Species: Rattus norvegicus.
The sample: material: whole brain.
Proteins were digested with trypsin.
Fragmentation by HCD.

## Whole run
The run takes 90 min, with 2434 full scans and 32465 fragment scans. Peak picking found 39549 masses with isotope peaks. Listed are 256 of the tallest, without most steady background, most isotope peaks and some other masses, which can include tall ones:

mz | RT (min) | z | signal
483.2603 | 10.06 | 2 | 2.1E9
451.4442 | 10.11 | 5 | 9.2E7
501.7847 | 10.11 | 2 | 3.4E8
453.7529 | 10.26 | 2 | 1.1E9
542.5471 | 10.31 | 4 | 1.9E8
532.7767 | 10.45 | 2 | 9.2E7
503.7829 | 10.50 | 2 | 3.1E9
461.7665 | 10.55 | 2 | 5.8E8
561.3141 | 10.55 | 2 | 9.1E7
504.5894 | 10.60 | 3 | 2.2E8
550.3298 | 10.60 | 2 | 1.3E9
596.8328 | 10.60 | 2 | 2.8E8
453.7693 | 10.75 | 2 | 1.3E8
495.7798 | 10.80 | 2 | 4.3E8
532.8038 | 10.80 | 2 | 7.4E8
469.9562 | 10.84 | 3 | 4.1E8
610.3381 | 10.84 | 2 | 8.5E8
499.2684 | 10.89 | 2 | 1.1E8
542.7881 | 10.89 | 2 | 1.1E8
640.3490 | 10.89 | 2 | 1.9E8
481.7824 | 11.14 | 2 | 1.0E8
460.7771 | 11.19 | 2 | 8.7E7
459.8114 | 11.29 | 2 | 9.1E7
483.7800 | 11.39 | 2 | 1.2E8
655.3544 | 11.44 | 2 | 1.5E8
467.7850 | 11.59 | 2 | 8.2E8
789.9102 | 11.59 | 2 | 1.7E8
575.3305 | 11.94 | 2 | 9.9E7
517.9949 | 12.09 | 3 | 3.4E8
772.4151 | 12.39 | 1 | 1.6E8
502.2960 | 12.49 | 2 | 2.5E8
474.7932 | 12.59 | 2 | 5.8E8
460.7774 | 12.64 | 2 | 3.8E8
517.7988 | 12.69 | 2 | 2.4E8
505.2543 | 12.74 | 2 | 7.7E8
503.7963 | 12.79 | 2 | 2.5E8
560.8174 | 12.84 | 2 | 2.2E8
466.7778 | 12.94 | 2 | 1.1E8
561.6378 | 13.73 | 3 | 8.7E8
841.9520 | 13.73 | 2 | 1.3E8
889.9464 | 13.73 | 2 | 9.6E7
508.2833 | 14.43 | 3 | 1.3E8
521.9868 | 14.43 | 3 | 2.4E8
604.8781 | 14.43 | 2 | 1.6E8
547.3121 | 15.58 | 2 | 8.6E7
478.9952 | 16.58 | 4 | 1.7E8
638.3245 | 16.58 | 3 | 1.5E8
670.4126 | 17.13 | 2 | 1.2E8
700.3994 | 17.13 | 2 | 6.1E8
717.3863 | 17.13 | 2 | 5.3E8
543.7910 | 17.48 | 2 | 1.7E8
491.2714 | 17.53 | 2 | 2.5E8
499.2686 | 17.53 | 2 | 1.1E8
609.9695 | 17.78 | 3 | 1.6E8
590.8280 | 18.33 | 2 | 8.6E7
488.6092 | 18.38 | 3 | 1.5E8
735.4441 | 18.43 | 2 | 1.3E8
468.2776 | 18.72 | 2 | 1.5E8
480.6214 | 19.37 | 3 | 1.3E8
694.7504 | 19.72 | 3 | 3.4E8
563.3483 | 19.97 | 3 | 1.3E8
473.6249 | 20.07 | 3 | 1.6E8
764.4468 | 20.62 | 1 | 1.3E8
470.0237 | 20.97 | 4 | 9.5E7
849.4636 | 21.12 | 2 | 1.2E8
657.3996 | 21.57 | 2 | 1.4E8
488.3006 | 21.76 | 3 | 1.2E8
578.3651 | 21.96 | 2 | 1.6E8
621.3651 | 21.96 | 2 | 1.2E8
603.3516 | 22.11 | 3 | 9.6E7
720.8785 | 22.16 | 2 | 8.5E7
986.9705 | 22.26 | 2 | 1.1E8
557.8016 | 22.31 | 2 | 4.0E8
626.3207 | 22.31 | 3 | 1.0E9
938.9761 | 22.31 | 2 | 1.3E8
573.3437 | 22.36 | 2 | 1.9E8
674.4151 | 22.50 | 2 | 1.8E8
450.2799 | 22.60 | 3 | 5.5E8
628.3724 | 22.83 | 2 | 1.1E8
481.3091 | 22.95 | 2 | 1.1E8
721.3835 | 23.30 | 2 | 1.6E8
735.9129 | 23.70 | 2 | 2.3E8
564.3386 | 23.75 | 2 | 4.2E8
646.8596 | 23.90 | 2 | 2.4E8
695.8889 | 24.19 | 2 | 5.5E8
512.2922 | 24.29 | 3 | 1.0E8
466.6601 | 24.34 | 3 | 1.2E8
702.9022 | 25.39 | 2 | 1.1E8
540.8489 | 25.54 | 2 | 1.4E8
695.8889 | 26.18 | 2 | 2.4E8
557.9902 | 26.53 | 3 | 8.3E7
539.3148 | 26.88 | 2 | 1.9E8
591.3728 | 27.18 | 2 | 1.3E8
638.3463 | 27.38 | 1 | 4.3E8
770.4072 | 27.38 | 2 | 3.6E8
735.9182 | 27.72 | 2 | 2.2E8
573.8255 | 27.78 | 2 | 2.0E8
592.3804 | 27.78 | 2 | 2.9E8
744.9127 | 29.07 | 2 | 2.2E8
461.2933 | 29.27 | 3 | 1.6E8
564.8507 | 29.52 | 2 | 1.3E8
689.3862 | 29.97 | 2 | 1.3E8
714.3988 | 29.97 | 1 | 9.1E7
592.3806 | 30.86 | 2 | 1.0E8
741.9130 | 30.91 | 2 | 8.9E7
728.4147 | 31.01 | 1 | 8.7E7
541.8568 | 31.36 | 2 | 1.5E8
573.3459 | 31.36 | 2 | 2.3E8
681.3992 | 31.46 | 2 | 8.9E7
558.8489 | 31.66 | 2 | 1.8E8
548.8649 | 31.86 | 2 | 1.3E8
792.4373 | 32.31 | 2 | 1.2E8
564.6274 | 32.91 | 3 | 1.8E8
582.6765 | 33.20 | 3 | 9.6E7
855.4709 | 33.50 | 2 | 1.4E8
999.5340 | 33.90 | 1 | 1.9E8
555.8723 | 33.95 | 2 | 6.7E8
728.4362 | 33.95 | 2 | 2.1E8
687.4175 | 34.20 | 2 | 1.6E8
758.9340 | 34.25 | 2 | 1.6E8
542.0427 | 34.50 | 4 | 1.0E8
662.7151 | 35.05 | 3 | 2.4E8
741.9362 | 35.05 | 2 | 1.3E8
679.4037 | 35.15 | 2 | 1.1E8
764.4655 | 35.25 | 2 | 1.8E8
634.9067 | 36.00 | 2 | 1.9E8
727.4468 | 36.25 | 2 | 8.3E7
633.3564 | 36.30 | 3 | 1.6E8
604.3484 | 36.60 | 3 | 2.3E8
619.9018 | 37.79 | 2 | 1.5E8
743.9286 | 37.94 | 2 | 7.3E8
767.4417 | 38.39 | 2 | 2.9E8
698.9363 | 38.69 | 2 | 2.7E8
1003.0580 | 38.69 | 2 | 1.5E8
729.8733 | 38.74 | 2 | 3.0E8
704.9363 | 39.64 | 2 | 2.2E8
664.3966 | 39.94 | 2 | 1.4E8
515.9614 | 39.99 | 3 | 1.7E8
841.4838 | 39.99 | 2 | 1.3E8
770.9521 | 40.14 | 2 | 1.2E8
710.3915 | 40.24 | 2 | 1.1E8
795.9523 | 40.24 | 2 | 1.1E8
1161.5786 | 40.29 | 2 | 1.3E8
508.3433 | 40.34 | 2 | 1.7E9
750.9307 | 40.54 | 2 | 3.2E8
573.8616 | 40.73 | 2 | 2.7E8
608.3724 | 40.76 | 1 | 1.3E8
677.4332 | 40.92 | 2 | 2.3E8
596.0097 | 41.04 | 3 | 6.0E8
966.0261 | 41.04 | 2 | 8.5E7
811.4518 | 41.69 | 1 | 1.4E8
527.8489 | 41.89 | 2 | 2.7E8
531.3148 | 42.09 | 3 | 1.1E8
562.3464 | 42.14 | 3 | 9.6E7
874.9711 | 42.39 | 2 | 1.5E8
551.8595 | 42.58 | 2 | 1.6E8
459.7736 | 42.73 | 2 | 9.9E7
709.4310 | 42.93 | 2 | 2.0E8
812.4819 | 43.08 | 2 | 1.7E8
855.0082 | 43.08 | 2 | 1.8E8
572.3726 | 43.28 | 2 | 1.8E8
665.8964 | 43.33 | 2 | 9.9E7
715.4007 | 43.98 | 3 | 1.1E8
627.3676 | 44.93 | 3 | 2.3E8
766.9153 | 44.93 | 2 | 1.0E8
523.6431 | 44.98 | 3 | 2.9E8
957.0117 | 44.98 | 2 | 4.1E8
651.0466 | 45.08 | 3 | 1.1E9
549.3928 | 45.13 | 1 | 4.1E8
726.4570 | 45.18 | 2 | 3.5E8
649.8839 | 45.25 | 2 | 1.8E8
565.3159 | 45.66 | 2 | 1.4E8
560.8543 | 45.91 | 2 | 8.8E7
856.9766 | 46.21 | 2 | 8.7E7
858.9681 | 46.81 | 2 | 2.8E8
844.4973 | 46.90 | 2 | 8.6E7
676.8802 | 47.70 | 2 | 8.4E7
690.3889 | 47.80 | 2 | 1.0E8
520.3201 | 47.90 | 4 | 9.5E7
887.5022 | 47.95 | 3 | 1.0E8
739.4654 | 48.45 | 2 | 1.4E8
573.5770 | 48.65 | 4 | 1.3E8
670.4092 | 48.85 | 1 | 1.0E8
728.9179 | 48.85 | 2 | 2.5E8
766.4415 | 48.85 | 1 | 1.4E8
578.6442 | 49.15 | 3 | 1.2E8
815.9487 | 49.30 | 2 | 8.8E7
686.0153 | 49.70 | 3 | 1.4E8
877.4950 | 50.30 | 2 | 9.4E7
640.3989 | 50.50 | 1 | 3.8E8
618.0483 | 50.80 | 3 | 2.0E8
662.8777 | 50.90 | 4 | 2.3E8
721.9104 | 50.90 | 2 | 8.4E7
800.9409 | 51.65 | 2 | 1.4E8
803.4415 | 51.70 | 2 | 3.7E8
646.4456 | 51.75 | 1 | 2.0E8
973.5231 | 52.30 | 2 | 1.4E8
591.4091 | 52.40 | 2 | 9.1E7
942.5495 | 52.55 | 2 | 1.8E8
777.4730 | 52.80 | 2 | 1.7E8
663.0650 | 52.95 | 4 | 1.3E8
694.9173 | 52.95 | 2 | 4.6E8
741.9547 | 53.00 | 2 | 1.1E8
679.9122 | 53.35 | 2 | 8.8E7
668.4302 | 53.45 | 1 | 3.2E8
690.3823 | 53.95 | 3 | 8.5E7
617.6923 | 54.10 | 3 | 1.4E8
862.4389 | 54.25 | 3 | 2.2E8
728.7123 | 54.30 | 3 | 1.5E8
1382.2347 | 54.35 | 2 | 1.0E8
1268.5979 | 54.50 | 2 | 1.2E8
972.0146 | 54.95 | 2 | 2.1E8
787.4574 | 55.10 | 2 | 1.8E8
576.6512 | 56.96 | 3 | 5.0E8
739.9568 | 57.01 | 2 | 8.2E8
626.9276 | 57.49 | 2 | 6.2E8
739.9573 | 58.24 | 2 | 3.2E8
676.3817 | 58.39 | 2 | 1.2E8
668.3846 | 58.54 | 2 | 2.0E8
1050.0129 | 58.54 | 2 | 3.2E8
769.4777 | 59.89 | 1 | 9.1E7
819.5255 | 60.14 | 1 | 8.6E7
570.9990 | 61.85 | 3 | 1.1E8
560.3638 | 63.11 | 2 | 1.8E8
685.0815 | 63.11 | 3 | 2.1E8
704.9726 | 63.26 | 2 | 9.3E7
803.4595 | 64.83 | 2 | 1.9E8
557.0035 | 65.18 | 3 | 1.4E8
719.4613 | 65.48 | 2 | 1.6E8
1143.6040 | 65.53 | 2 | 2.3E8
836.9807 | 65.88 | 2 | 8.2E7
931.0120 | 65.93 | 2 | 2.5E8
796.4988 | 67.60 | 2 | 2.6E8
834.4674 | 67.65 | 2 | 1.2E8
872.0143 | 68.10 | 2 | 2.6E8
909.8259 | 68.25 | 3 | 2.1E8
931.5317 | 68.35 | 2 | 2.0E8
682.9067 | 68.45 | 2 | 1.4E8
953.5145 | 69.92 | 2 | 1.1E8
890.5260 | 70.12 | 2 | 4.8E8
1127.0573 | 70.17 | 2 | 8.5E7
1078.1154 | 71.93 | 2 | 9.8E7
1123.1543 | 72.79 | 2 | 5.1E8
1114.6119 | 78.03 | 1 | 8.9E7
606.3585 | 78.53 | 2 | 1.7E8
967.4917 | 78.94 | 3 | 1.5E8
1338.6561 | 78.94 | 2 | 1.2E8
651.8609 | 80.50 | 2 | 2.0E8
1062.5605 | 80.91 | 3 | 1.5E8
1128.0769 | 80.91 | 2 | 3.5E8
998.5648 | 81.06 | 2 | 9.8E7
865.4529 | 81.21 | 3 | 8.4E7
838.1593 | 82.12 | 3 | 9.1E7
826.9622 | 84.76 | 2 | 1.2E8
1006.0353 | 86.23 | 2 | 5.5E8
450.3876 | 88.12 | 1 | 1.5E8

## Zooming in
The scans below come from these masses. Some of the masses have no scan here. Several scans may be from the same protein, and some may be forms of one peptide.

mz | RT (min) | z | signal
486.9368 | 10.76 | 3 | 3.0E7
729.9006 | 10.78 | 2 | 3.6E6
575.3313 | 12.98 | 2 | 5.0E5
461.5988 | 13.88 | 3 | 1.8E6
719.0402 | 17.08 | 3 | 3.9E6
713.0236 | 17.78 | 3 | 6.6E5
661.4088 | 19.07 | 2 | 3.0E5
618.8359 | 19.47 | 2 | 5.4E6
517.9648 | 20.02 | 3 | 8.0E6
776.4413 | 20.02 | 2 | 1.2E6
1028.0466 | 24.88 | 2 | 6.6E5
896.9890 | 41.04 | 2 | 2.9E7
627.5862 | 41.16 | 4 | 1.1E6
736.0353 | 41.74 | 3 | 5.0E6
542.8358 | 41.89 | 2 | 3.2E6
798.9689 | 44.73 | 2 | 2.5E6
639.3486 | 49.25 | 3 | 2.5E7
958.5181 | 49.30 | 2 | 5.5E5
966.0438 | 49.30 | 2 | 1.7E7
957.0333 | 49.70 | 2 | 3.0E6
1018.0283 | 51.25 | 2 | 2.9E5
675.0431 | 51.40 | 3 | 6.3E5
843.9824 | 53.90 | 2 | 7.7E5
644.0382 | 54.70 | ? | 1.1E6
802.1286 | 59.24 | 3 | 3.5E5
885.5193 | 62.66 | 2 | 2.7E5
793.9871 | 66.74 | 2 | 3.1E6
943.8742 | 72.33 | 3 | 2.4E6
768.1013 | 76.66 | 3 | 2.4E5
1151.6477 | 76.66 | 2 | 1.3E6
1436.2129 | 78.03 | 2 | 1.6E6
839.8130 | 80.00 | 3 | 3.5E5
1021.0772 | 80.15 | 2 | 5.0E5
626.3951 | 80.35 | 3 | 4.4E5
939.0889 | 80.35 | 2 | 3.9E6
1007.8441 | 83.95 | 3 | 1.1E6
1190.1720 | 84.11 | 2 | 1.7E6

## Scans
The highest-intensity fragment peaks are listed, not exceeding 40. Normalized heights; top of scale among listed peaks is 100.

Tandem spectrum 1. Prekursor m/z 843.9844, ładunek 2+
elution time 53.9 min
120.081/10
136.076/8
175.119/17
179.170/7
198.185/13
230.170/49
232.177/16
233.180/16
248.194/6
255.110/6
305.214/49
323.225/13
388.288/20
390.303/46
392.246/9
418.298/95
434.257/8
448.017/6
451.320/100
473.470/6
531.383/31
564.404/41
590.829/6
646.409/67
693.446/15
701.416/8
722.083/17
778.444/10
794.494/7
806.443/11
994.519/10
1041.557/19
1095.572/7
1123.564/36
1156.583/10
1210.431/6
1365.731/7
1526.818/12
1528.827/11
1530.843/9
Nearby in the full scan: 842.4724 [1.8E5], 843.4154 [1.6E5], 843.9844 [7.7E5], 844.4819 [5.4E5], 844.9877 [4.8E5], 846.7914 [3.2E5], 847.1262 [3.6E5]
Annotation:
451.32 → y1
418.30 → b1
646.41 → b3
305.21 → intact tag
390.30 → a1
564.40 → y2
1123.56 → b7
531.38 → b2
1041.56 → y6
693.45 → y3
806.44 → b4
994.52 → b6
1156.58 → y7
778.44 → a4
794.49 → y4
1095.57 → a7
Match: [+304.2071]-LLDC[+57.0215]STEIK[+304.2071] - 0.99

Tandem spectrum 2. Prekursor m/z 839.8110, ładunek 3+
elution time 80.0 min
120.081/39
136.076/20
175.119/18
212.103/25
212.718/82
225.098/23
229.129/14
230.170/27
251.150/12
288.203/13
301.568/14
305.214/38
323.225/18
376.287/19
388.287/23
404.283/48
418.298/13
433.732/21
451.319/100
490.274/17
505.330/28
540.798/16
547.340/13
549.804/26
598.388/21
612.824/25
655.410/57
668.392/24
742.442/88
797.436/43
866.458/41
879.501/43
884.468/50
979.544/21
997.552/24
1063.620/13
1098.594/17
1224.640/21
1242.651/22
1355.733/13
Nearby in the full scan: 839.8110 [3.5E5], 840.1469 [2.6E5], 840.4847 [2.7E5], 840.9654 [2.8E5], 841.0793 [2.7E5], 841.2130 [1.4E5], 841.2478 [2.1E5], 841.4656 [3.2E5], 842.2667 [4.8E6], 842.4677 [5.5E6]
Annotation:
451.32 → y1
742.44 → y4
655.41 → y3
884.47 → b5
404.28 → b1
879.50 → y5
797.44 → b4
866.46 → b5-H2O
120.08 → immonium F
305.21 → intact tag
505.33 → b2
668.39 → b3
997.55 → b6
225.10 → int(HS)
1242.65 → b9
1224.64 → b9-H2O
598.39 → y2
979.54 → b6-H2O
136.08 → immonium Y
376.29 → a1
1098.59 → b7
1355.73 → b10
1063.62 → y7
251.15 → int(IH)
Match: [+304.2071]-VTYESLTSGIVAIHSGFK[+304.2071] - 0.99

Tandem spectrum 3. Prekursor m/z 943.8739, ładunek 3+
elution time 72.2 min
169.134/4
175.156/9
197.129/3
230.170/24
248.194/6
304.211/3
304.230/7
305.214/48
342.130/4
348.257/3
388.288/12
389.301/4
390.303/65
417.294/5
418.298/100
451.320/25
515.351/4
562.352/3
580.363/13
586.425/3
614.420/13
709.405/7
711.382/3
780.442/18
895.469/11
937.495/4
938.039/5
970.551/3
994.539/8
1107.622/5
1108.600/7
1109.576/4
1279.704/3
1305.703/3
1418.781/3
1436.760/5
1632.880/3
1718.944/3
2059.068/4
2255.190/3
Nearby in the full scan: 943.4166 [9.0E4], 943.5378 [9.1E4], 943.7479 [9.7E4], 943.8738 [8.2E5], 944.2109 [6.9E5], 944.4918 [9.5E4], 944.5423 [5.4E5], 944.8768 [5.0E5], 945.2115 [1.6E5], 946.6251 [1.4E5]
Annotation:
418.30 → b1
390.30 → a1
305.21 → intact tag
451.32 → y1
780.44 → y4
614.42 → b3
580.36 → y2
895.47 → y5
994.54 → y6
1108.60 → y14++
709.41 → y3
1107.62 → y7
938.04 → y11++
937.50 → int(PEDK[+304.2071]Y)
515.35 → b2
169.13 → int(PV-CO)
342.13 → int(PED)
586.43 → a3
1279.70 → y9
970.55 → int(PVPEDK[+304.2071])
197.13 → int(PV)
562.35 → y2-H2O
Match: [+304.2071]-IPVPEDK[+304.2071]YTALVDAEEK[+304.2071] - 0.99

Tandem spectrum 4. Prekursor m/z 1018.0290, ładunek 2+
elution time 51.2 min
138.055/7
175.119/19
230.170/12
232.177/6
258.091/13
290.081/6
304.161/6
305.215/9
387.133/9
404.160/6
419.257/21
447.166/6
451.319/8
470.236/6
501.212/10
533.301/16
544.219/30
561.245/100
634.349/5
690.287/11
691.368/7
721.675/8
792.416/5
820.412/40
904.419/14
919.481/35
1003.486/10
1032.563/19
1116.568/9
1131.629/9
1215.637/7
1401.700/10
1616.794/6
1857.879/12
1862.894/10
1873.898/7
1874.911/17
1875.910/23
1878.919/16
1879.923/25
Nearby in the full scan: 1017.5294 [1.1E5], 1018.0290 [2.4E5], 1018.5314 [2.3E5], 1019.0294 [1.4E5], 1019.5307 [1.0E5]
Annotation:
561.25 → y4
820.41 → b5
919.48 → b6
544.22 → y4-NH3
419.26 → b1
1032.56 → b7
175.12 → y1
533.30 → b2
904.42 → y7
258.09 → int(PC[+57.0215])
690.29 → y5
1003.49 → y8
1401.70 → y12
387.13 → int(EPC[+57.0215])
305.22 → intact tag
1116.57 → y9
1131.63 → b8
691.37 → b4
1215.64 → y10
304.16 → y2
1616.79 → y14
447.17 → y3-NH3
290.08 → int(C[+57.0215]E)
792.42 → a5
634.35 → b3
Match: [+304.2071]-NNTGEVIVTLEPC[+57.0215]ER - 0.99

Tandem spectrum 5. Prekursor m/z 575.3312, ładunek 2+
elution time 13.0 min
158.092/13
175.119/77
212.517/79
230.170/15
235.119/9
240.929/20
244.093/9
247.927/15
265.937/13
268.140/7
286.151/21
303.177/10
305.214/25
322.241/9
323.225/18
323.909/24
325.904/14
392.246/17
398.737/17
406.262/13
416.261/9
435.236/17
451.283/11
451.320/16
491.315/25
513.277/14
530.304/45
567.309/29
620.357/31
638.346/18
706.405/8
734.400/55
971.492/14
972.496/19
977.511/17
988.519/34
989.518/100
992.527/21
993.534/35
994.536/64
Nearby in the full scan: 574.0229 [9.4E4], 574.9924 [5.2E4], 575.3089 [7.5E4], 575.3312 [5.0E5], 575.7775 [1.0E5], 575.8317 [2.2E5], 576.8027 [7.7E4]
Annotation:
175.12 → y1
734.40 → b4
305.21 → intact tag
491.32 → b2
286.15 → y2-NH3
392.25 → b1
158.09 → y1-NH3
303.18 → y2
416.26 → y3
706.41 → a4
Match: [+304.2071]-SVDQLQR - 0.95

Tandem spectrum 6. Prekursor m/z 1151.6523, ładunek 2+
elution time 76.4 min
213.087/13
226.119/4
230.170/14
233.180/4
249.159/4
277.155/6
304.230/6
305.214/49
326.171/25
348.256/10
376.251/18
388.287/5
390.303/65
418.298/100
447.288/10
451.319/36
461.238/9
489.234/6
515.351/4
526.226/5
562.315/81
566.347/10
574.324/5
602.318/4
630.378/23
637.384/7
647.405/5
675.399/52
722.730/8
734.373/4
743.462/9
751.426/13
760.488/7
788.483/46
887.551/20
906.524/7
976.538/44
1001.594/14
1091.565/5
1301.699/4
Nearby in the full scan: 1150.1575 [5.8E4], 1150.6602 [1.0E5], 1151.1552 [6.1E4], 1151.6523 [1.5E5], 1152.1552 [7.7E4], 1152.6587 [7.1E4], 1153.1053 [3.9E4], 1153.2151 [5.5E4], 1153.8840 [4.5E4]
Annotation:
562.32 → b3
675.40 → b4
305.21 → intact tag
788.48 → b5
976.54 → y6
451.32 → y1
326.17 → int(PLD)
887.55 → b6
376.25 → b1
1001.59 → b7
213.09 → int(DP)
751.43 → y4
566.35 → y2
348.26 → a1
447.29 → b2
637.38 → y3
760.49 → a5
647.41 → a4
1091.57 → y7
526.23 → int(PQNAD)
1301.70 → y9
226.12 → int(PQ)
Match: [+304.2071]-AADLLVNPLDPQNADK[+304.2071] - 0.99

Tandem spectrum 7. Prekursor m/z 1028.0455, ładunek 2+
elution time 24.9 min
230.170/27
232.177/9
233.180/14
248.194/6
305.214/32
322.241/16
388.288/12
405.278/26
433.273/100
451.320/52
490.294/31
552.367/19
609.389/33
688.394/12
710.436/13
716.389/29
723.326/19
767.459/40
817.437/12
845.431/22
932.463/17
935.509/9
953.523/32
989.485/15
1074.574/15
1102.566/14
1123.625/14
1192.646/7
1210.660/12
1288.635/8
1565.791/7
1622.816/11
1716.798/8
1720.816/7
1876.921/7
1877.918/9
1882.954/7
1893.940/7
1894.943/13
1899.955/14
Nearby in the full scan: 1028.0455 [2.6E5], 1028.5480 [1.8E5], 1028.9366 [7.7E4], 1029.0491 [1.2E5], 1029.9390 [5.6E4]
Annotation:
433.27 → b1
451.32 → y1
767.46 → y5
609.39 → y3
305.21 → intact tag
953.52 → y7
490.29 → b2
716.39 → b4
405.28 → a1
845.43 → b5
552.37 → y2
932.46 → b6
989.49 → b7
1074.57 → a8
1123.63 → y9
1102.57 → b8
710.44 → y4
1210.66 → y10
688.39 → a4
817.44 → a5
1622.82 → y14
935.51 → y7-H2O
1288.64 → b10
1565.79 → y13
1192.65 → y10-H2O
Match: [+304.2071]-QGPEESGLGEGTGTK[+304.2071] - 0.99

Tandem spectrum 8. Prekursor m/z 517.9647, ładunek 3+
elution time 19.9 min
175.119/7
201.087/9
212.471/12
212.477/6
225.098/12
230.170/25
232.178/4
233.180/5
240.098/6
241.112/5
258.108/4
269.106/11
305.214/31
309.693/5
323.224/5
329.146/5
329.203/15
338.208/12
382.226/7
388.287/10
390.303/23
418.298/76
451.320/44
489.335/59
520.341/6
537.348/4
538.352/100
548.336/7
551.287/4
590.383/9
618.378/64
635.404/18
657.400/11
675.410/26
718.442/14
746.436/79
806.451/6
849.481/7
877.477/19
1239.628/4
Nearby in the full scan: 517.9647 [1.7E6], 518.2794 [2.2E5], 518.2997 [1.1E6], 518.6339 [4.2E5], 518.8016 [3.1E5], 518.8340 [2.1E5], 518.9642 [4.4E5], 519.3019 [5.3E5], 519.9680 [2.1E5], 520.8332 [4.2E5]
Annotation:
538.35 → y2
746.44 → b4
418.30 → b1
618.38 → b3
489.34 → b2
451.32 → y1
305.21 → intact tag
675.41 → y3
390.30 → a1
877.48 → b5
329.20 → y3-H2O++
718.44 → a4
225.10 → int(HS)
338.21 → y3++
657.40 → y3-H2O
269.11 → int(MH)
201.09 → int(AE)
590.38 → a3
849.48 → a5
806.45 → y4
520.34 → y2-H2O
240.10 → int(EQ-H2O)
329.15 → int(AEQ)
241.11 → int(MH-CO)
258.11 → int(EQ)
551.29 → b7++
Match: [+304.2071]-IAEQMHSK[+304.2071] - 0.99

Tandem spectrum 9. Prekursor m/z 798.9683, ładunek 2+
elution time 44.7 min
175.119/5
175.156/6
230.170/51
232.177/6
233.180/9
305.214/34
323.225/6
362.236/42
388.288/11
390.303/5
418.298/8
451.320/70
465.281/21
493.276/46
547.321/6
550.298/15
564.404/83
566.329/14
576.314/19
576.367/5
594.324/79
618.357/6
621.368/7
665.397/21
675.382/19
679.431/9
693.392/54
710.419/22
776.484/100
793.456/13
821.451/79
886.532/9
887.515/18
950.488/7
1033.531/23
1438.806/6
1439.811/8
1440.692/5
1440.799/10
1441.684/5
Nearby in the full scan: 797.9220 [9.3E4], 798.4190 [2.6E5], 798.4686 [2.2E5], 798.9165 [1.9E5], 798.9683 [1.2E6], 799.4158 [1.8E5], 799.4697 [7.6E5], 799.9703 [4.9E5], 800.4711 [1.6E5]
Annotation:
776.48 → y4
564.40 → y2
821.45 → b5
594.32 → b3
451.32 → y1
693.39 → b4
493.28 → b2
362.24 → b1
305.21 → intact tag
1033.53 → b7
465.28 → a2
665.40 → a4
576.31 → b3-H2O
675.38 → b4-H2O
887.52 → y5-NH3
566.33 → a3
793.46 → a5
886.53 → y5-H2O
679.43 → y3
618.36 → y8++
Match: [+304.2071]-GMTVQPDLK[+304.2071] - 0.99

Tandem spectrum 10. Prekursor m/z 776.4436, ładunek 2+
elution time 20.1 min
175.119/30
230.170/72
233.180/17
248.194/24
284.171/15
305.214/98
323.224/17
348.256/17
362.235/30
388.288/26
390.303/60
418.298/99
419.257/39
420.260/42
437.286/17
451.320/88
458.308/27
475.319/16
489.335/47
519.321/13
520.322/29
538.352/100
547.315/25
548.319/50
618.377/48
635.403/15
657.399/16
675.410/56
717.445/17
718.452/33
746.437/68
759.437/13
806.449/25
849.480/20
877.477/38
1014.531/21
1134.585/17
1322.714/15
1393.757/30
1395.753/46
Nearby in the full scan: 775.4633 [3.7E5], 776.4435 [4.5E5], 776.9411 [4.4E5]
Same neutral mass as scan 8, in a different charge state and at about the same time. Recurring here: scan 8's b2, b3, b4, b5, y1, y2, y3 and y4.
Annotation:
538.35 → y2
418.30 → b1
305.21 → intact tag
451.32 → y1
746.44 → b4
390.30 → a1
675.41 → y3
618.38 → b3
489.34 → b2
877.48 → b5
806.45 → y4
1014.53 → b6
849.48 → a5
1134.59 → y7
657.40 → y3-H2O
Match: [+304.2071]-IAEQMHSK[+304.2071] - 0.99

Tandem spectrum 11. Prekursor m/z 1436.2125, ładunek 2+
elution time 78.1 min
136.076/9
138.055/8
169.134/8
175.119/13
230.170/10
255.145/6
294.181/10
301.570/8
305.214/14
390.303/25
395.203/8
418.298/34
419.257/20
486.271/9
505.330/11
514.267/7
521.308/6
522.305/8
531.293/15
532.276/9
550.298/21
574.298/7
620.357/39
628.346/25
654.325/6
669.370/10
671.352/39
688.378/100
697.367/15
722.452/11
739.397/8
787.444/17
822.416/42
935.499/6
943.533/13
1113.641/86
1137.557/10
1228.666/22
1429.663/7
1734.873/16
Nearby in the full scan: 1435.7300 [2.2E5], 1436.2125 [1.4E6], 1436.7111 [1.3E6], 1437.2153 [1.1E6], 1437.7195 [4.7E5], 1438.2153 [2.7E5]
Annotation:
688.38 → y6
1113.64 → y11
822.42 → b5
671.35 → y6-NH3
620.36 → b3
418.30 → b1
390.30 → a1
1228.67 → y12
787.44 → y7
1734.87 → y16
305.21 → intact tag
943.53 → y9
175.12 → y1
505.33 → b2
1137.56 → b8
294.18 → int(VPP)
136.08 → immonium Y
395.20 → y3
574.30 → y5-NH3
1429.66 → b10
514.27 → int(PPVGY)
935.50 → b6
Match: [+304.2071]-ISDSDISDYEVDDGIGVVPPVGYR - 0.99

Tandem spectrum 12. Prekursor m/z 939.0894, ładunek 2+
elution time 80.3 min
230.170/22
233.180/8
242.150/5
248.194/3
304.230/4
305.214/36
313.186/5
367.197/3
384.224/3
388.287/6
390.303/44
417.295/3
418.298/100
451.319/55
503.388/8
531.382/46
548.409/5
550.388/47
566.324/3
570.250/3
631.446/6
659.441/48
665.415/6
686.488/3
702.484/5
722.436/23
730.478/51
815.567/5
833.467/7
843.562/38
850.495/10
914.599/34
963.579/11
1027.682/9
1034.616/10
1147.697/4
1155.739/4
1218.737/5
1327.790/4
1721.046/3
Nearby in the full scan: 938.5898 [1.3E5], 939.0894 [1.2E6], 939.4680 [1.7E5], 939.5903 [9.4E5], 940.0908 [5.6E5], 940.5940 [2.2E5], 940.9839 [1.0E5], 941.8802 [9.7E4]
Annotation:
418.30 → b1
451.32 → y1
730.48 → b4
659.44 → b3
550.39 → y2
531.38 → b2
390.30 → a1
843.56 → b5
305.21 → intact tag
914.60 → b6
722.44 → y4
963.58 → y6
850.50 → y5
1034.62 → y7
1027.68 → b7
503.39 → a2
833.47 → y5-NH3
665.42 → y3
631.45 → a3
313.19 → int(IQA)
702.48 → a4
815.57 → a5
1218.74 → y9
242.15 → int(IQ)
1327.79 → b10
1147.70 → y8
1155.74 → b8
384.22 → int(QALA)
Match: [+304.2071]-LIQALALQGDVK[+304.2071] - 0.99

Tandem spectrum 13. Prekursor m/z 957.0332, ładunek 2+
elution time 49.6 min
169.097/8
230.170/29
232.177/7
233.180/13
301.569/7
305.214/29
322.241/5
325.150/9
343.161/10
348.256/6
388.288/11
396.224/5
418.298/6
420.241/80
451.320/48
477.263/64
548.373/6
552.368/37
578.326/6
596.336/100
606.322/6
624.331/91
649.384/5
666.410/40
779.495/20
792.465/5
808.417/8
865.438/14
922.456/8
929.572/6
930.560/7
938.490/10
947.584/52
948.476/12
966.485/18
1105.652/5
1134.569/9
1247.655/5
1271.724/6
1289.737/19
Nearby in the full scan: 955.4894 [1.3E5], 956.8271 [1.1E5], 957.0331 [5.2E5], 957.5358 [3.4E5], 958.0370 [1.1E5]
Annotation:
596.34 → a3
624.33 → b3
420.24 → b1
477.26 → b2
947.58 → y6
451.32 → y1
666.41 → y3
552.37 → y2
305.21 → intact tag
779.50 → y4
1289.74 → y10
966.49 → b7
865.44 → b6
948.48 → b7-H2O
938.49 → a7
343.16 → int(PSGT)
1134.57 → b9
169.10 → int(PA)
808.42 → b5
930.56 → y6-NH3
606.32 → b3-H2O
929.57 → y6-H2O
1271.72 → y10-H2O
396.22 → int(PALN)
1105.65 → y8
649.38 → y3-NH3
1247.66 → b10
Match: [+304.2071]-DGFPSGTPALNTK[+304.2071] - 0.99

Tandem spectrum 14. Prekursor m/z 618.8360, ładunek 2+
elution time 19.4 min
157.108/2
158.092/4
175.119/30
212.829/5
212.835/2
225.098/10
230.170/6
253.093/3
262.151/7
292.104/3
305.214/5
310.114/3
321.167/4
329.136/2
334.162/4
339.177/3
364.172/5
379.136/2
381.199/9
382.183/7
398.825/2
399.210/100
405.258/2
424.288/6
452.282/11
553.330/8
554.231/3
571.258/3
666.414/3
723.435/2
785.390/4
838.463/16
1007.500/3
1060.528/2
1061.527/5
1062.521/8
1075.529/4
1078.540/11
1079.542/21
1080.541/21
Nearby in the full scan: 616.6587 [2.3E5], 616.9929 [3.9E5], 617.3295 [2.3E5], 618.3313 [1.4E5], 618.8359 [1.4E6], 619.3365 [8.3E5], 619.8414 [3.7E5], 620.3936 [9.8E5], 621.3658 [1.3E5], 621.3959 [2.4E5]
Annotation:
399.21 → y3
175.12 → y1
838.46 → b5
452.28 → b1
225.10 → int(HS)
381.20 → y3-H2O
553.33 → b2
262.15 → y2
382.18 → y3-NH3
424.29 → a1
305.21 → intact tag
334.16 → y6-NH3++
158.09 → y1-NH3
785.39 → y7
253.09 → int(DH)
666.41 → b3
310.11 → int(GDH)
571.26 → y5
554.23 → y5-NH3
157.11 → y1-H2O
723.44 → b4
Match: [+304.2071]-FTIGDHSR - 0.99

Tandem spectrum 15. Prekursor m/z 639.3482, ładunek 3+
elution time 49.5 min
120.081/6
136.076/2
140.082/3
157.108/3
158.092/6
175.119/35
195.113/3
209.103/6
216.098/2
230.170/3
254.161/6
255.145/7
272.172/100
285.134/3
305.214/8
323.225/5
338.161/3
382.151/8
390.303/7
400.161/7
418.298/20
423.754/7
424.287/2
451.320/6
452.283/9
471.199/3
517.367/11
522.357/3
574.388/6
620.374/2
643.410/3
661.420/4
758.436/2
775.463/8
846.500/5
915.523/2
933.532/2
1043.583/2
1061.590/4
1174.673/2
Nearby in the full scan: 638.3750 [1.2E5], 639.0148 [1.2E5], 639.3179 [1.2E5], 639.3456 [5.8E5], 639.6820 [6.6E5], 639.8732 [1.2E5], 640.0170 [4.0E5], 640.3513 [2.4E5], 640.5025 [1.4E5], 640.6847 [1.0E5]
Annotation:
272.17 → y2
175.12 → y1
418.30 → b1
517.37 → b2
775.46 → b5
305.21 → intact tag
400.16 → int(HFD)
255.15 → y2-NH3
390.30 → a1
574.39 → b3
120.08 → immonium F
254.16 → y2-H2O
209.10 → int(AH)
158.09 → y1-NH3
846.50 → b6
661.42 → b4
1061.59 → b8
285.13 → int(HF)
643.41 → b4-H2O
157.11 → y1-H2O
471.20 → int(AHFD)
915.52 → b7-H2O
933.53 → b7
216.10 → int(SQ)
758.44 → b5-NH3
1174.67 → b9
1043.58 → b8-H2O
Match: [+304.2071]-IVGSNASQLAHFDPR - 0.99

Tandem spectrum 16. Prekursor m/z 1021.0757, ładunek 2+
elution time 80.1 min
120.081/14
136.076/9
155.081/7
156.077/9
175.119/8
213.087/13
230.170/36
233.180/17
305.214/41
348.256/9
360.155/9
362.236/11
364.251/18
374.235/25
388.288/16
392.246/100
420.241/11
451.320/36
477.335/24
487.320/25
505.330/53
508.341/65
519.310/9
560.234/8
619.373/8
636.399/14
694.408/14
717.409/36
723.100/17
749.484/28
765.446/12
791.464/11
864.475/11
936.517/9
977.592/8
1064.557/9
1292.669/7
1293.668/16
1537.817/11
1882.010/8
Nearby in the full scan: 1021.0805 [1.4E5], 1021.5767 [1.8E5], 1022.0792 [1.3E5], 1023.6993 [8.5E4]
Annotation:
392.25 → b1
508.34 → y2
505.33 → b2
305.21 → intact tag
717.41 → b4
451.32 → y1
749.48 → y4
487.32 → b2-H2O
477.34 → a2
364.25 → a1
636.40 → y3
120.08 → immonium F
213.09 → int(PD)
864.48 → b5
1064.56 → b7
360.16 → int(PDF)
560.23 → int(PDFAE)
977.59 → y6
619.37 → y3-NH3
1292.67 → b9
Match: [+304.2071]-SLPDFAELDLQGK[+304.2071] - 0.99

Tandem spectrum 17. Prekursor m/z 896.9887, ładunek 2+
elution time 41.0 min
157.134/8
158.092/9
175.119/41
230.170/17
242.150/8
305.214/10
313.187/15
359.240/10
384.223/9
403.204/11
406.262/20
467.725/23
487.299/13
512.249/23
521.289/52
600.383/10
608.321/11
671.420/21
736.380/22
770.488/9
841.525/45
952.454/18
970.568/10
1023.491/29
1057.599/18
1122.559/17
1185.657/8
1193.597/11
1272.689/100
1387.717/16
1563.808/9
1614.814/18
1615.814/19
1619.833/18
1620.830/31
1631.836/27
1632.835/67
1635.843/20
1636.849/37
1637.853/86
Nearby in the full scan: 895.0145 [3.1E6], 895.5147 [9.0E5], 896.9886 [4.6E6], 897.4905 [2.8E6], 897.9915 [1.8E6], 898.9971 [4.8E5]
Annotation:
1272.69 → y12
521.29 → b2
841.53 → y8
175.12 → y1
1023.49 → b7
736.38 → b4
671.42 → y6
406.26 → b1
952.45 → b6
1057.60 → y10
1122.56 → b8
1387.72 → y13
313.19 → int(AIQ)
487.30 → y4
1193.60 → b9
608.32 → b3
359.24 → y3
600.38 → y5
305.21 → intact tag
970.57 → y9
158.09 → y1-NH3
384.22 → int(AIQA)
770.49 → y7
1185.66 → y11
242.15 → int(IQ)
Match: [+304.2071]-TDSQSEAVAIQAIR - 0.99

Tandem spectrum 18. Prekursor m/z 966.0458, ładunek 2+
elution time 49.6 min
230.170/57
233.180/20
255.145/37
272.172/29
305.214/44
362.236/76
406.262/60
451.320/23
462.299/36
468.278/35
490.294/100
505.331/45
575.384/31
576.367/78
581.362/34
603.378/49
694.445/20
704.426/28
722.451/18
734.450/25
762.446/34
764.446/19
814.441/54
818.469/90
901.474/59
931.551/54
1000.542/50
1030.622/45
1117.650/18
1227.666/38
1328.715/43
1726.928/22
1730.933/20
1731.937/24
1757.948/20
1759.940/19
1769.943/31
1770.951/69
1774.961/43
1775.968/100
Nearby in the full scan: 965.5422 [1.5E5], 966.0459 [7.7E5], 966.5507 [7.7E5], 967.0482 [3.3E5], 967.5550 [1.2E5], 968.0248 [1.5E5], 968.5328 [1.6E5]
Annotation:
490.29 → b2
818.47 → b5
362.24 → b1
901.47 → y9
814.44 → y8
931.55 → b6
1000.54 → y10
603.38 → b3
1030.62 → b7
305.21 → intact tag
1328.72 → y13
1227.67 → y12
255.15 → y2-NH3
462.30 → a2
575.38 → a3
272.17 → y2
704.43 → b4
1117.65 → b8
Match: [+304.2071]-GQLTNIVSPTAATTPR - 0.99

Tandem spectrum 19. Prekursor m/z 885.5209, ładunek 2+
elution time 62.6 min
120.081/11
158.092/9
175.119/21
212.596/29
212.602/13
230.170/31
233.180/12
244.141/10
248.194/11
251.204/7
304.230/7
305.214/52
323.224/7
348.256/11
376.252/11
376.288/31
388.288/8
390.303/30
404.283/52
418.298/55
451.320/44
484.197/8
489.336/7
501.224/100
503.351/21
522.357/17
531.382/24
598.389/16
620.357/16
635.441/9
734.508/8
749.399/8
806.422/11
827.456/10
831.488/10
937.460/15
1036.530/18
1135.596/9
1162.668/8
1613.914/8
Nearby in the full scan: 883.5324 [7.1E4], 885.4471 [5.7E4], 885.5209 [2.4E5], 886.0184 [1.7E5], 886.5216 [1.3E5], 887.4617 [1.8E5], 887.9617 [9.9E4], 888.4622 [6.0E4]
Annotation:
418.30 → b1
305.21 → intact tag
451.32 → y1
390.30 → a1
1036.53 → b7
522.36 → y2
620.36 → b3
937.46 → b6
806.42 → b5
635.44 → y3
1135.60 → b8
749.40 → b4
734.51 → y4
Match: [+304.2071]-ISDEGMVVIAK[+304.2071] - 0.99

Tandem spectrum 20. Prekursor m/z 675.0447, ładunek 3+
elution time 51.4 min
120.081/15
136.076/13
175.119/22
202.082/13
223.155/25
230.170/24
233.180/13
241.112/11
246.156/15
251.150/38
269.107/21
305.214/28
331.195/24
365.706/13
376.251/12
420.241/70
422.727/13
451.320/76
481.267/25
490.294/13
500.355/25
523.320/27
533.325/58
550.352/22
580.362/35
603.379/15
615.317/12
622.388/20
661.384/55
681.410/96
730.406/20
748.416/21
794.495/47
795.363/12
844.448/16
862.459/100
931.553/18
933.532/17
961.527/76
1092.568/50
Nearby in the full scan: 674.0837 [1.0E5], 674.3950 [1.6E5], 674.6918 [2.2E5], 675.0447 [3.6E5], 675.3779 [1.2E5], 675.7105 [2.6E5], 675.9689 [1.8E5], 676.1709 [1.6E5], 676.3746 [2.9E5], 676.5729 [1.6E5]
Annotation:
862.46 → b5
681.41 → y3
451.32 → y1
961.53 → b6
420.24 → b1
533.33 → b2
661.38 → b3
1092.57 → b7
794.50 → y4
251.15 → int(HL)
580.36 → y2
305.21 → intact tag
223.16 → int(HL-CO)
748.42 → b4
269.11 → int(MH)
730.41 → b4-H2O
931.55 → y5
933.53 → a6
844.45 → b5-H2O
202.08 → int(SN)
615.32 → b8++
241.11 → int(MH-CO)
Match: [+304.2071]-DLQSNVMHLTEK[+304.2071] - 0.99

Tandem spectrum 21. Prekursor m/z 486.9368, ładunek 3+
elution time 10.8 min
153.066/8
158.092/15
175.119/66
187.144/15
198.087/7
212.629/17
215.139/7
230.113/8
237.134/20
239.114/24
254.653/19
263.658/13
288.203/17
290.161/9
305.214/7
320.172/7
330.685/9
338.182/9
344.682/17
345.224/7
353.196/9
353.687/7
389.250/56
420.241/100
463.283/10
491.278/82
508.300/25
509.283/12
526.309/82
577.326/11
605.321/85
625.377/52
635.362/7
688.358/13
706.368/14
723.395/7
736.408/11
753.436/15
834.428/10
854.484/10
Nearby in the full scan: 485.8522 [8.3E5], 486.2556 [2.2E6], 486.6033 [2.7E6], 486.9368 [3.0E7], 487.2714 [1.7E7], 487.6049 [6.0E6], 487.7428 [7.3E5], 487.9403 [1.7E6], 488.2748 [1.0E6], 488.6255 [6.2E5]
Annotation:
420.24 → b1
605.32 → b3
491.28 → b2
526.31 → y4
175.12 → y1
389.25 → y3
625.38 → y5
508.30 → y4-H2O
239.11 → int(HT)
237.13 → int(VH)
254.65 → y4-H2O++
288.20 → y2
158.09 → y1-NH3
753.44 → y6
187.14 → int(TL-CO)
706.37 → b4
263.66 → y4++
688.36 → b4-H2O
509.28 → y4-NH3
577.33 → a3
736.41 → y6-NH3
463.28 → a2
834.43 → b5
854.48 → y7
338.18 → int(VHT)
230.11 → int(TQ)
305.21 → intact tag
215.14 → int(TL)
320.17 → int(VHT-H2O)
Match: [+304.2071]-DANTQVHTLR - 0.99

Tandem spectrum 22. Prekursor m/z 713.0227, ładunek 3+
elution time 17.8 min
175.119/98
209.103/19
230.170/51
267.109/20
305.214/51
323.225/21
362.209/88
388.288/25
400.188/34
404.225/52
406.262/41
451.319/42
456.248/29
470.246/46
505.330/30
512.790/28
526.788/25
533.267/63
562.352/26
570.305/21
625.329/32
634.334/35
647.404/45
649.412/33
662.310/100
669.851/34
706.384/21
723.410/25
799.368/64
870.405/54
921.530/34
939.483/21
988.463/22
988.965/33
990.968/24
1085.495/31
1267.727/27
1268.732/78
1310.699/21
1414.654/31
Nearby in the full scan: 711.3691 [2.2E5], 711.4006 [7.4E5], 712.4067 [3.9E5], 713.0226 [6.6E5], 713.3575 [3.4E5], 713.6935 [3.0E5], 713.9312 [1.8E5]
Annotation:
662.31 → y5
175.12 → y1
362.21 → b3++
799.37 → y6
533.27 → y4
870.41 → y7
404.23 → y3
305.21 → intact tag
470.25 → b5++
634.33 → b8++
669.85 → b9++
400.19 → y6++
625.33 → b8-H2O++
1085.50 → y9
1414.65 → y12
723.41 → b3
526.79 → b6++
706.38 → b3-NH3
939.48 → b5
570.31 → b7++
267.11 → int(HE)
209.10 → int(AH)
Match: [+304.2071]-RFDSELSQAHEETQR - 0.99

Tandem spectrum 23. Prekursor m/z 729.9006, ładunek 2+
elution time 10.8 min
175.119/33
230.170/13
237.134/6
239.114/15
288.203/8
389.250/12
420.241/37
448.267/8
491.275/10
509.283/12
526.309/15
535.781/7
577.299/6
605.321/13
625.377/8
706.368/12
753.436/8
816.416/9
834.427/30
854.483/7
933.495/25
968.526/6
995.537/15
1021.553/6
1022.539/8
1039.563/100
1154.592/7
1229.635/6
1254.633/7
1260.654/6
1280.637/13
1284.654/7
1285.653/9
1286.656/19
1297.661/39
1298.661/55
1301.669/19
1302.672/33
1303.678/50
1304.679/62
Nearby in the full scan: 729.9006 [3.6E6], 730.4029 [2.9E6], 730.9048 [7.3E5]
Same neutral mass as scan 21, at another charge and at about the same time. Recurring here: scan 21's b5, y1, y2, y3, y4, y5, y6 and y7.
Annotation:
1039.56 → y9
420.24 → b1
175.12 → y1
834.43 → b5
933.50 → b6
526.31 → y4
239.11 → int(HT)
605.32 → b3
509.28 → y4-NH3
706.37 → b4
389.25 → y3
491.28 → b2
816.42 → b5-H2O
288.20 → y2
625.38 → y5
1022.54 → y9-NH3
753.44 → y6
854.48 → y7
535.78 → b7++
968.53 → y8
237.13 → int(VH)
577.30 → b8-H2O++
1021.55 → y9-H2O
Match: [+304.2071]-DANTQVHTLR - 0.99

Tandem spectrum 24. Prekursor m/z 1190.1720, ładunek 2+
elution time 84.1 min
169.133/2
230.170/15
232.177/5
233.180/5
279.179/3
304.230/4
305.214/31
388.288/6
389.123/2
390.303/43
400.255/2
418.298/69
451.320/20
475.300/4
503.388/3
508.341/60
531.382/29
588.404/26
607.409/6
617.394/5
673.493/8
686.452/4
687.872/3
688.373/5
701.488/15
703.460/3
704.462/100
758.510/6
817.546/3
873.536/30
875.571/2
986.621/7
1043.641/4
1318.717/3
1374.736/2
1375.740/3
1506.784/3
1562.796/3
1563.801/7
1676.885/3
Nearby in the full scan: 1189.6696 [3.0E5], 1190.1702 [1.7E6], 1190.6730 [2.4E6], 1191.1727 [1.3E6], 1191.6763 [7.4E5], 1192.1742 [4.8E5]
Annotation:
704.46 → y4
418.30 → b1
508.34 → y2
390.30 → a1
305.21 → intact tag
873.54 → b6
531.38 → b2
588.40 → b3
451.32 → y1
701.49 → b4
673.49 → a4
986.62 → b7
607.41 → y3
758.51 → b5
1043.64 → b8
686.45 → y4-H2O
1562.80 → b13
817.55 → y5
503.39 → a2
1375.74 → b11 iso1
1374.74 → b11
389.12 → int(GC[+57.0215]NG)
Match: [+304.2071]-ILGLGDLGC[+57.0215]NGMGIPVGK[+304.2071] - 0.99

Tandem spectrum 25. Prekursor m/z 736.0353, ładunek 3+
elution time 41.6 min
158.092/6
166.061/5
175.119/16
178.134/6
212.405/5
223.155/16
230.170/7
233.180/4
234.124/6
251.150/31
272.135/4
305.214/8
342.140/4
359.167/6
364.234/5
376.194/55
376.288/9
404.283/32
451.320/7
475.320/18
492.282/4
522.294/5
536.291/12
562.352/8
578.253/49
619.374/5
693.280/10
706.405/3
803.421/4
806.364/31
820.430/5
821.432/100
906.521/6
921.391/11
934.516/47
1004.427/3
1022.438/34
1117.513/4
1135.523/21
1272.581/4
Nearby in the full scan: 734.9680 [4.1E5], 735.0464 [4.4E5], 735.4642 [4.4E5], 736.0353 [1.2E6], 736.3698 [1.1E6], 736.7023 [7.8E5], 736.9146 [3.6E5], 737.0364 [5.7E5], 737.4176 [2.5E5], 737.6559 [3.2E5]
Annotation:
821.43 → b6
376.19 → y3
578.25 → y5
934.52 → b7
1022.44 → y9
404.28 → b1
806.36 → y7
251.15 → int(LH)
1135.52 → y10
475.32 → b2
175.12 → y1
223.16 → int(LH-CO)
536.29 → b8++
921.39 → y8
693.28 → y6
376.29 → a1
305.21 → intact tag
562.35 → b3
906.52 → a7
359.17 → y3-NH3
158.09 → y1-NH3
619.37 → b4
364.23 → int(LHL)
272.14 → y2-NH3
1117.51 → y10-H2O
1272.58 → y11
803.42 → b6-H2O
706.41 → b5
1004.43 → y9-H2O
Match: [+304.2071]-VASGSDLHLTDIDSDSNR - 0.99

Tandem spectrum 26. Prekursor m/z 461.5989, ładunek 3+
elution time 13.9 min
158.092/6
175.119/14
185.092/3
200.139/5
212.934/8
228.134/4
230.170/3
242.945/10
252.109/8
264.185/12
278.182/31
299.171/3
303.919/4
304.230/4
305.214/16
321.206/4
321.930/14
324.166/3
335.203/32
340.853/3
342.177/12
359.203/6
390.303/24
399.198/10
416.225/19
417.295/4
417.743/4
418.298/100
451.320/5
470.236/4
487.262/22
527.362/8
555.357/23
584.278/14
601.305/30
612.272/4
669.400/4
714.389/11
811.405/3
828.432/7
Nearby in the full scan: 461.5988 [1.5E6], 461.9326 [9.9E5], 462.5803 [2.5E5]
Annotation:
418.30 → b1
335.20 → b3++
278.18 → b2++
601.31 → y6
390.30 → a1
555.36 → b2
487.26 → y5
416.23 → y4
305.21 → intact tag
175.12 → y1
584.28 → y6-NH3
342.18 → y3-NH3
714.39 → y7
399.20 → y4-NH3
252.11 → int(HN)
527.36 → a2
828.43 → y8
158.09 → y1-NH3
359.20 → y3
200.14 → int(NL-CO)
669.40 → b3
228.13 → int(NL)
470.24 → y5-NH3
299.17 → int(LNA)
811.41 → y8-NH3
185.09 → int(PS)
Match: [+304.2071]-LHNLNAGPSR - 0.99

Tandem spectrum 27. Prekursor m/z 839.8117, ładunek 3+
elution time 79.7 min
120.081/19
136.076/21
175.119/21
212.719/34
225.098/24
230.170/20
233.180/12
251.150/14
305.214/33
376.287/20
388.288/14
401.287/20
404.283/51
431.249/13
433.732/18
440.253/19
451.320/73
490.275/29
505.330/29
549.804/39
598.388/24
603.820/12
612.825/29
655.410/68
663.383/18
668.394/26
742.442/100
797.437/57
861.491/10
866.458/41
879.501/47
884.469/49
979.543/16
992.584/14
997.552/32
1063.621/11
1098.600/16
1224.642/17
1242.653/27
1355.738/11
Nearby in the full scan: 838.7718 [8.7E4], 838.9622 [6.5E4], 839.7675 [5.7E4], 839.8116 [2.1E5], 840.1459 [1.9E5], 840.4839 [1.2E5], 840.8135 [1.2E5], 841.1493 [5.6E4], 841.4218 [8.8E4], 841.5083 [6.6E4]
The same precursor as scan 2 and at about the same time. The peaks in common include that scan's b9, b10, y1, y2, y3, y4, y5 and y7.
Annotation:
742.44 → y4
451.32 → y1
655.41 → y3
797.44 → b4
404.28 → b1
884.47 → b5
879.50 → y5
866.46 → b5-H2O
305.21 → intact tag
997.55 → b6
505.33 → b2
1242.65 → b9
668.39 → b3
598.39 → y2
225.10 → int(HS)
136.08 → immonium Y
376.29 → a1
120.08 → immonium F
440.25 → y5++
1224.64 → b9-H2O
979.54 → b6-H2O
1098.60 → b7
992.58 → y6
251.15 → int(IH)
431.25 → y5-H2O++
1063.62 → y7
1355.74 → b10
861.49 → y5-H2O
Match: [+304.2071]-VTYESLTSGIVAIHSGFK[+304.2071] - 0.99

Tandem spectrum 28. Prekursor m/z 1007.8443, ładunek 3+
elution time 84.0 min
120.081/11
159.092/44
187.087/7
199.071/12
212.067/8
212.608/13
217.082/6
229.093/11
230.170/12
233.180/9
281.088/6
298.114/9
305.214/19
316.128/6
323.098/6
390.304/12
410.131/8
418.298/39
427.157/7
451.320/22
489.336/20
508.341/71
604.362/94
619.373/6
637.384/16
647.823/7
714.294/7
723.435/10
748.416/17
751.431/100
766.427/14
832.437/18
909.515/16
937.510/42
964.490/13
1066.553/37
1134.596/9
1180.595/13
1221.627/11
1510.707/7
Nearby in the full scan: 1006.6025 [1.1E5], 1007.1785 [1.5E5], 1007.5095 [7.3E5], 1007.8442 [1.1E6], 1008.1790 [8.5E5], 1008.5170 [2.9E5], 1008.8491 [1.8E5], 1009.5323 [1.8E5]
Annotation:
751.43 → b4
604.36 → b3
508.34 → y2
159.09 → immonium W
937.51 → b5
418.30 → b1
1066.55 → b6
451.32 → y1
489.34 → b2
305.21 → intact tag
748.42 → y4-H2O
909.52 → a5
637.38 → y3
766.43 → y4
1180.60 → b7
964.49 → y6-CH4SO
390.30 → a1
199.07 → int(SE-H2O)
120.08 → immonium F
229.09 → int(NN)
1221.63 → y9-CH4SO
723.44 → a4
1134.60 → y8-CH4SO
1510.71 → b10
316.13 → int(WE)
619.37 → y3-H2O
217.08 → int(SE)
Match: [+304.2071]-LADFWENNSEILSGLDM[+15.9949]EEGK[+304.2071] - 0.90

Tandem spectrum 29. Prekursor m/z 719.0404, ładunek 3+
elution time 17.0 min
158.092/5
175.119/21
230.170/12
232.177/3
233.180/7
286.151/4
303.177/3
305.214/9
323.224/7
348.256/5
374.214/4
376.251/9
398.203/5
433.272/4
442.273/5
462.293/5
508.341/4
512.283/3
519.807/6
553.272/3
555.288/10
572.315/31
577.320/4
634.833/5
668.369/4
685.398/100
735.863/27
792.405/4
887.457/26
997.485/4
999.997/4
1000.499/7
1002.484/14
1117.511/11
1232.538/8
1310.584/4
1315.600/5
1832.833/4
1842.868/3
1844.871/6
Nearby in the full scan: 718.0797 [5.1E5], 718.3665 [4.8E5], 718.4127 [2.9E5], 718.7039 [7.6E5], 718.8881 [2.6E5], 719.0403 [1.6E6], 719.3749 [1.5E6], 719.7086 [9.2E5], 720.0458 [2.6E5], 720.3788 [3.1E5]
Annotation:
685.40 → y6
572.32 → y5
735.86 → b8++
887.46 → y8
175.12 → y1
1002.48 → y9
1117.51 → y10
555.29 → y5-NH3
305.21 → intact tag
376.25 → b1
1232.54 → y11
519.81 → b4++
398.20 → int(PTAQ)
634.83 → b6++
462.29 → b3++
158.09 → y1-NH3
348.26 → a1
577.32 → b5++
286.15 → y2-NH3
792.41 → b9++
668.37 → y6-NH3
374.21 → y3
303.18 → y2
Match: [+304.2071]-AK[+304.2071]DDDDSDIPTAQR - 0.99

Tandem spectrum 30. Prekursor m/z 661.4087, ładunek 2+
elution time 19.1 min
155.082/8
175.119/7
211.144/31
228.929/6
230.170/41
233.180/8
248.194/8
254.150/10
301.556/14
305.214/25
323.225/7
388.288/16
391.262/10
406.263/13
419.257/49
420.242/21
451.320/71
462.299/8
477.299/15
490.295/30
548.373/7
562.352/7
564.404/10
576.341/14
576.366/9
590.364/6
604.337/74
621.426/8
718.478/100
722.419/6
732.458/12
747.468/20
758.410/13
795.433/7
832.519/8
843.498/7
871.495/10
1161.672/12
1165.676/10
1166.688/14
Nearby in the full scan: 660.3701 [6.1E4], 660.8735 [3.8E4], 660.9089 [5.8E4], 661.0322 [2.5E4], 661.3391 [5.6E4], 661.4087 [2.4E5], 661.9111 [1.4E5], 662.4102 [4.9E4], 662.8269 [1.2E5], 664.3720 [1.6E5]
Annotation:
718.48 → y4
604.34 → b3
451.32 → y1
419.26 → b1
490.30 → b2
305.21 → intact tag
576.34 → a3
758.41 → b5
564.40 → y2
391.26 → a1
871.50 → b6
155.08 → int(PG)
832.52 → y5
621.43 → y3
462.30 → a2
843.50 → a6
Match: [+304.2071]-NANPGIK[+304.2071] - 0.99

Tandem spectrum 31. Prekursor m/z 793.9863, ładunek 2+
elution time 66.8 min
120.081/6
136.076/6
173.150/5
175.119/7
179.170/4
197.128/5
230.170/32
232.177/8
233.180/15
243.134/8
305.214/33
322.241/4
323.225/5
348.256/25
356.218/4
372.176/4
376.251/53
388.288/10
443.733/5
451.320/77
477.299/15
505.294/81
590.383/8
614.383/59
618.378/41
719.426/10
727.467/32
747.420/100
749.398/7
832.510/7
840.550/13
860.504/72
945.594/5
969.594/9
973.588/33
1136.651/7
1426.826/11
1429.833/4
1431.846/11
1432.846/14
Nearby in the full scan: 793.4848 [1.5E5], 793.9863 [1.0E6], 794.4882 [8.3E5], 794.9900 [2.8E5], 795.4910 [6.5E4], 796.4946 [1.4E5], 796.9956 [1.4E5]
Annotation:
747.42 → b4
505.29 → b2
451.32 → y1
860.50 → b5
614.38 → y2
376.25 → b1
618.38 → b3
305.21 → intact tag
973.59 → b6
727.47 → y3
348.26 → a1
477.30 → a2
840.55 → y4
719.43 → a4
969.59 → y5
590.38 → a3
243.13 → int(EI)
1136.65 → b7
832.51 → a5
136.08 → immonium Y
945.59 → a6
356.22 → int(IEL)
372.18 → int(EIE)
Match: [+304.2071]-AEIELLYK[+304.2071] - 0.99

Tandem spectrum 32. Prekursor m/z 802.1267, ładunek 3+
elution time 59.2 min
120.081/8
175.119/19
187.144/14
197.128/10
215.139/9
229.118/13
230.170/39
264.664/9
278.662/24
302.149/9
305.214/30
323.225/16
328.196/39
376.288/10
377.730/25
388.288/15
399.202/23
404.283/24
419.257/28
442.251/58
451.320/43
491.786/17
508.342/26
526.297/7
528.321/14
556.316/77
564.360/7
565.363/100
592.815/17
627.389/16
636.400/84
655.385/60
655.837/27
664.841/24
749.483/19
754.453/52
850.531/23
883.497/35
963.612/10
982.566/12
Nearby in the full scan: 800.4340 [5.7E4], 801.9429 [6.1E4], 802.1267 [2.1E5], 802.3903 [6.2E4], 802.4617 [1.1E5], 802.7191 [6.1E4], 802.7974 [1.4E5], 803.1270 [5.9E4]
Annotation:
565.36 → y3
636.40 → y4
556.32 → b2
655.39 → b3
442.25 → b5++
754.45 → b4
451.32 → y1
328.20 → b3++
883.50 → b5
305.21 → intact tag
419.26 → b1
655.84 → b10-H2O++
508.34 → y2
377.73 → b4++
278.66 → b2++
664.84 → b10++
850.53 → y6
749.48 → y5
592.82 → b8++
491.79 → b6++
627.39 → a3
187.14 → int(IT-CO)
528.32 → a2
229.12 → int(VE)
982.57 → b6
963.61 → y7
197.13 → int(IT-H2O)
215.14 → int(IT)
526.30 → b7-H2O++
Match: [+304.2071]-NHVVEVSDSGLITIAGGK[+304.2071] - 0.99

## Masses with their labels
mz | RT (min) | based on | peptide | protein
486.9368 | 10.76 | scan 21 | [+304.2071]-DANTQVHTLR | Fmnl2
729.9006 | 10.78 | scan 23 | [+304.2071]-DANTQVHTLR | Fmnl2
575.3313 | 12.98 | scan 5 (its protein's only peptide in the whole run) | [+304.2071]-SVDQLQR | Mpp1 (rests on one peptide)
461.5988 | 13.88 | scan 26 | [+304.2071]-LHNLNAGPSR | Gpd2
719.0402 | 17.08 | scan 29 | [+304.2071]-AK[+304.2071]DDDDSDIPTAQR | Spag9
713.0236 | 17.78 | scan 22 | [+304.2071]-RFDSELSQAHEETQR | Myo18a
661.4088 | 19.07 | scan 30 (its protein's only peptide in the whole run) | [+304.2071]-NANPGIK[+304.2071] | Apbb1 (rests on one peptide)
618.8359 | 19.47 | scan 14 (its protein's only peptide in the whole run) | [+304.2071]-FTIGDHSR | Wdr1 (rests on one peptide)
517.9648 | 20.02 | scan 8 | [+304.2071]-IAEQMHSK[+304.2071] | Pfkp
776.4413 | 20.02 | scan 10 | [+304.2071]-IAEQMHSK[+304.2071] | Pfkp
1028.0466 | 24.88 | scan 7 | [+304.2071]-QGPEESGLGEGTGTK[+304.2071] | Myo18a
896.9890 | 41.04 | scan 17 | [+304.2071]-TDSQSEAVAIQAIR | Agap2
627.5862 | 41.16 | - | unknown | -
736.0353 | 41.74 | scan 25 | [+304.2071]-VASGSDLHLTDIDSDSNR | Myo18a
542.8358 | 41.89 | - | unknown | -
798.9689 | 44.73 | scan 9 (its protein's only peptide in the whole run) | [+304.2071]-GMTVQPDLK[+304.2071] | Nipal3 (rests on one peptide)
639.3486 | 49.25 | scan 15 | [+304.2071]-IVGSNASQLAHFDPR | Gpd1
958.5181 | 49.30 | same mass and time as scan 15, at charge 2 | [+304.2071]-IVGSNASQLAHFDPR | Gpd1
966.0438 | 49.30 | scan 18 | [+304.2071]-GQLTNIVSPTAATTPR | Nav1
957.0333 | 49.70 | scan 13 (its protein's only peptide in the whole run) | [+304.2071]-DGFPSGTPALNTK[+304.2071] | Pak2 (rests on one peptide)
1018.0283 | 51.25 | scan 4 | [+304.2071]-NNTGEVIVTLEPC[+57.0215]ER | Kif1b
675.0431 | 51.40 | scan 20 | [+304.2071]-DLQSNVMHLTEK[+304.2071] | Pfkp
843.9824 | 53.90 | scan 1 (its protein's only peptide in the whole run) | [+304.2071]-LLDC[+57.0215]STEIK[+304.2071] | Usp25 (rests on one peptide)
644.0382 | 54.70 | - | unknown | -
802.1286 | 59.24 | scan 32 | [+304.2071]-NHVVEVSDSGLITIAGGK[+304.2071] | Gpd2
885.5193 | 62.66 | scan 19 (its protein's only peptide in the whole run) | [+304.2071]-ISDEGMVVIAK[+304.2071] | Fbxl17 (rests on one peptide)
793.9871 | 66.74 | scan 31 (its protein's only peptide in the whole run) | [+304.2071]-AEIELLYK[+304.2071] | Adgrl1 (rests on one peptide)
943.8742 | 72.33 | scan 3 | [+304.2071]-IPVPEDK[+304.2071]YTALVDAEEK[+304.2071] | Atp5pd
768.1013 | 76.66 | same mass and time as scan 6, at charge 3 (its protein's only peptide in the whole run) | [+304.2071]-AADLLVNPLDPQNADK[+304.2071] | Srpk2 (rests on one peptide)
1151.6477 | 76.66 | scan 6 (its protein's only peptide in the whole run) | [+304.2071]-AADLLVNPLDPQNADK[+304.2071] | Srpk2 (rests on one peptide)
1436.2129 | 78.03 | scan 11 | [+304.2071]-ISDSDISDYEVDDGIGVVPPVGYR | Rims1
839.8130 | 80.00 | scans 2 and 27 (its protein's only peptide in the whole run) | [+304.2071]-VTYESLTSGIVAIHSGFK[+304.2071] | Coq5 (rests on one peptide)
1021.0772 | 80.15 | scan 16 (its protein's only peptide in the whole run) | [+304.2071]-SLPDFAELDLQGK[+304.2071] | Rfx1 (rests on one peptide)
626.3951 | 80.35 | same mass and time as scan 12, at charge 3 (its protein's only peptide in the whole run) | [+304.2071]-LIQALALQGDVK[+304.2071] | Lrpprc (rests on one peptide)
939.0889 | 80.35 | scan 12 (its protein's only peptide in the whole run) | [+304.2071]-LIQALALQGDVK[+304.2071] | Lrpprc (rests on one peptide)
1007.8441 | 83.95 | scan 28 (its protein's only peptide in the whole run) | [+304.2071]-LADFWENNSEILSGLDM[+15.9949]EEGK[+304.2071] | Tango2 (rests on one peptide)
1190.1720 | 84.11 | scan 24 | [+304.2071]-ILGLGDLGC[+57.0215]NGMGIPVGK[+304.2071] | Me1

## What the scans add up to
- Scans 7, 22 and 25: 3 peptides of Unconventional myosin-XVIIIa (Myo18a, D3ZFD0). These scans cover residues 70-87, 731-745 and 1452-1466 of its 2044 residues.
- Scans 8, 10 and 20: 2 peptides of ATP-dependent 6-phosphofructokinase, platelet type (Pfkp, P47860). These scans cover residues 491-498 and 614-625 of its 788 residues.
- Scans 26 and 32: 2 peptides of Glycerol-3-phosphate dehydrogenase, mitochondrial (Gpd2, P35571). These scans cover residues 419-436 and 454-463 of its 727 residues.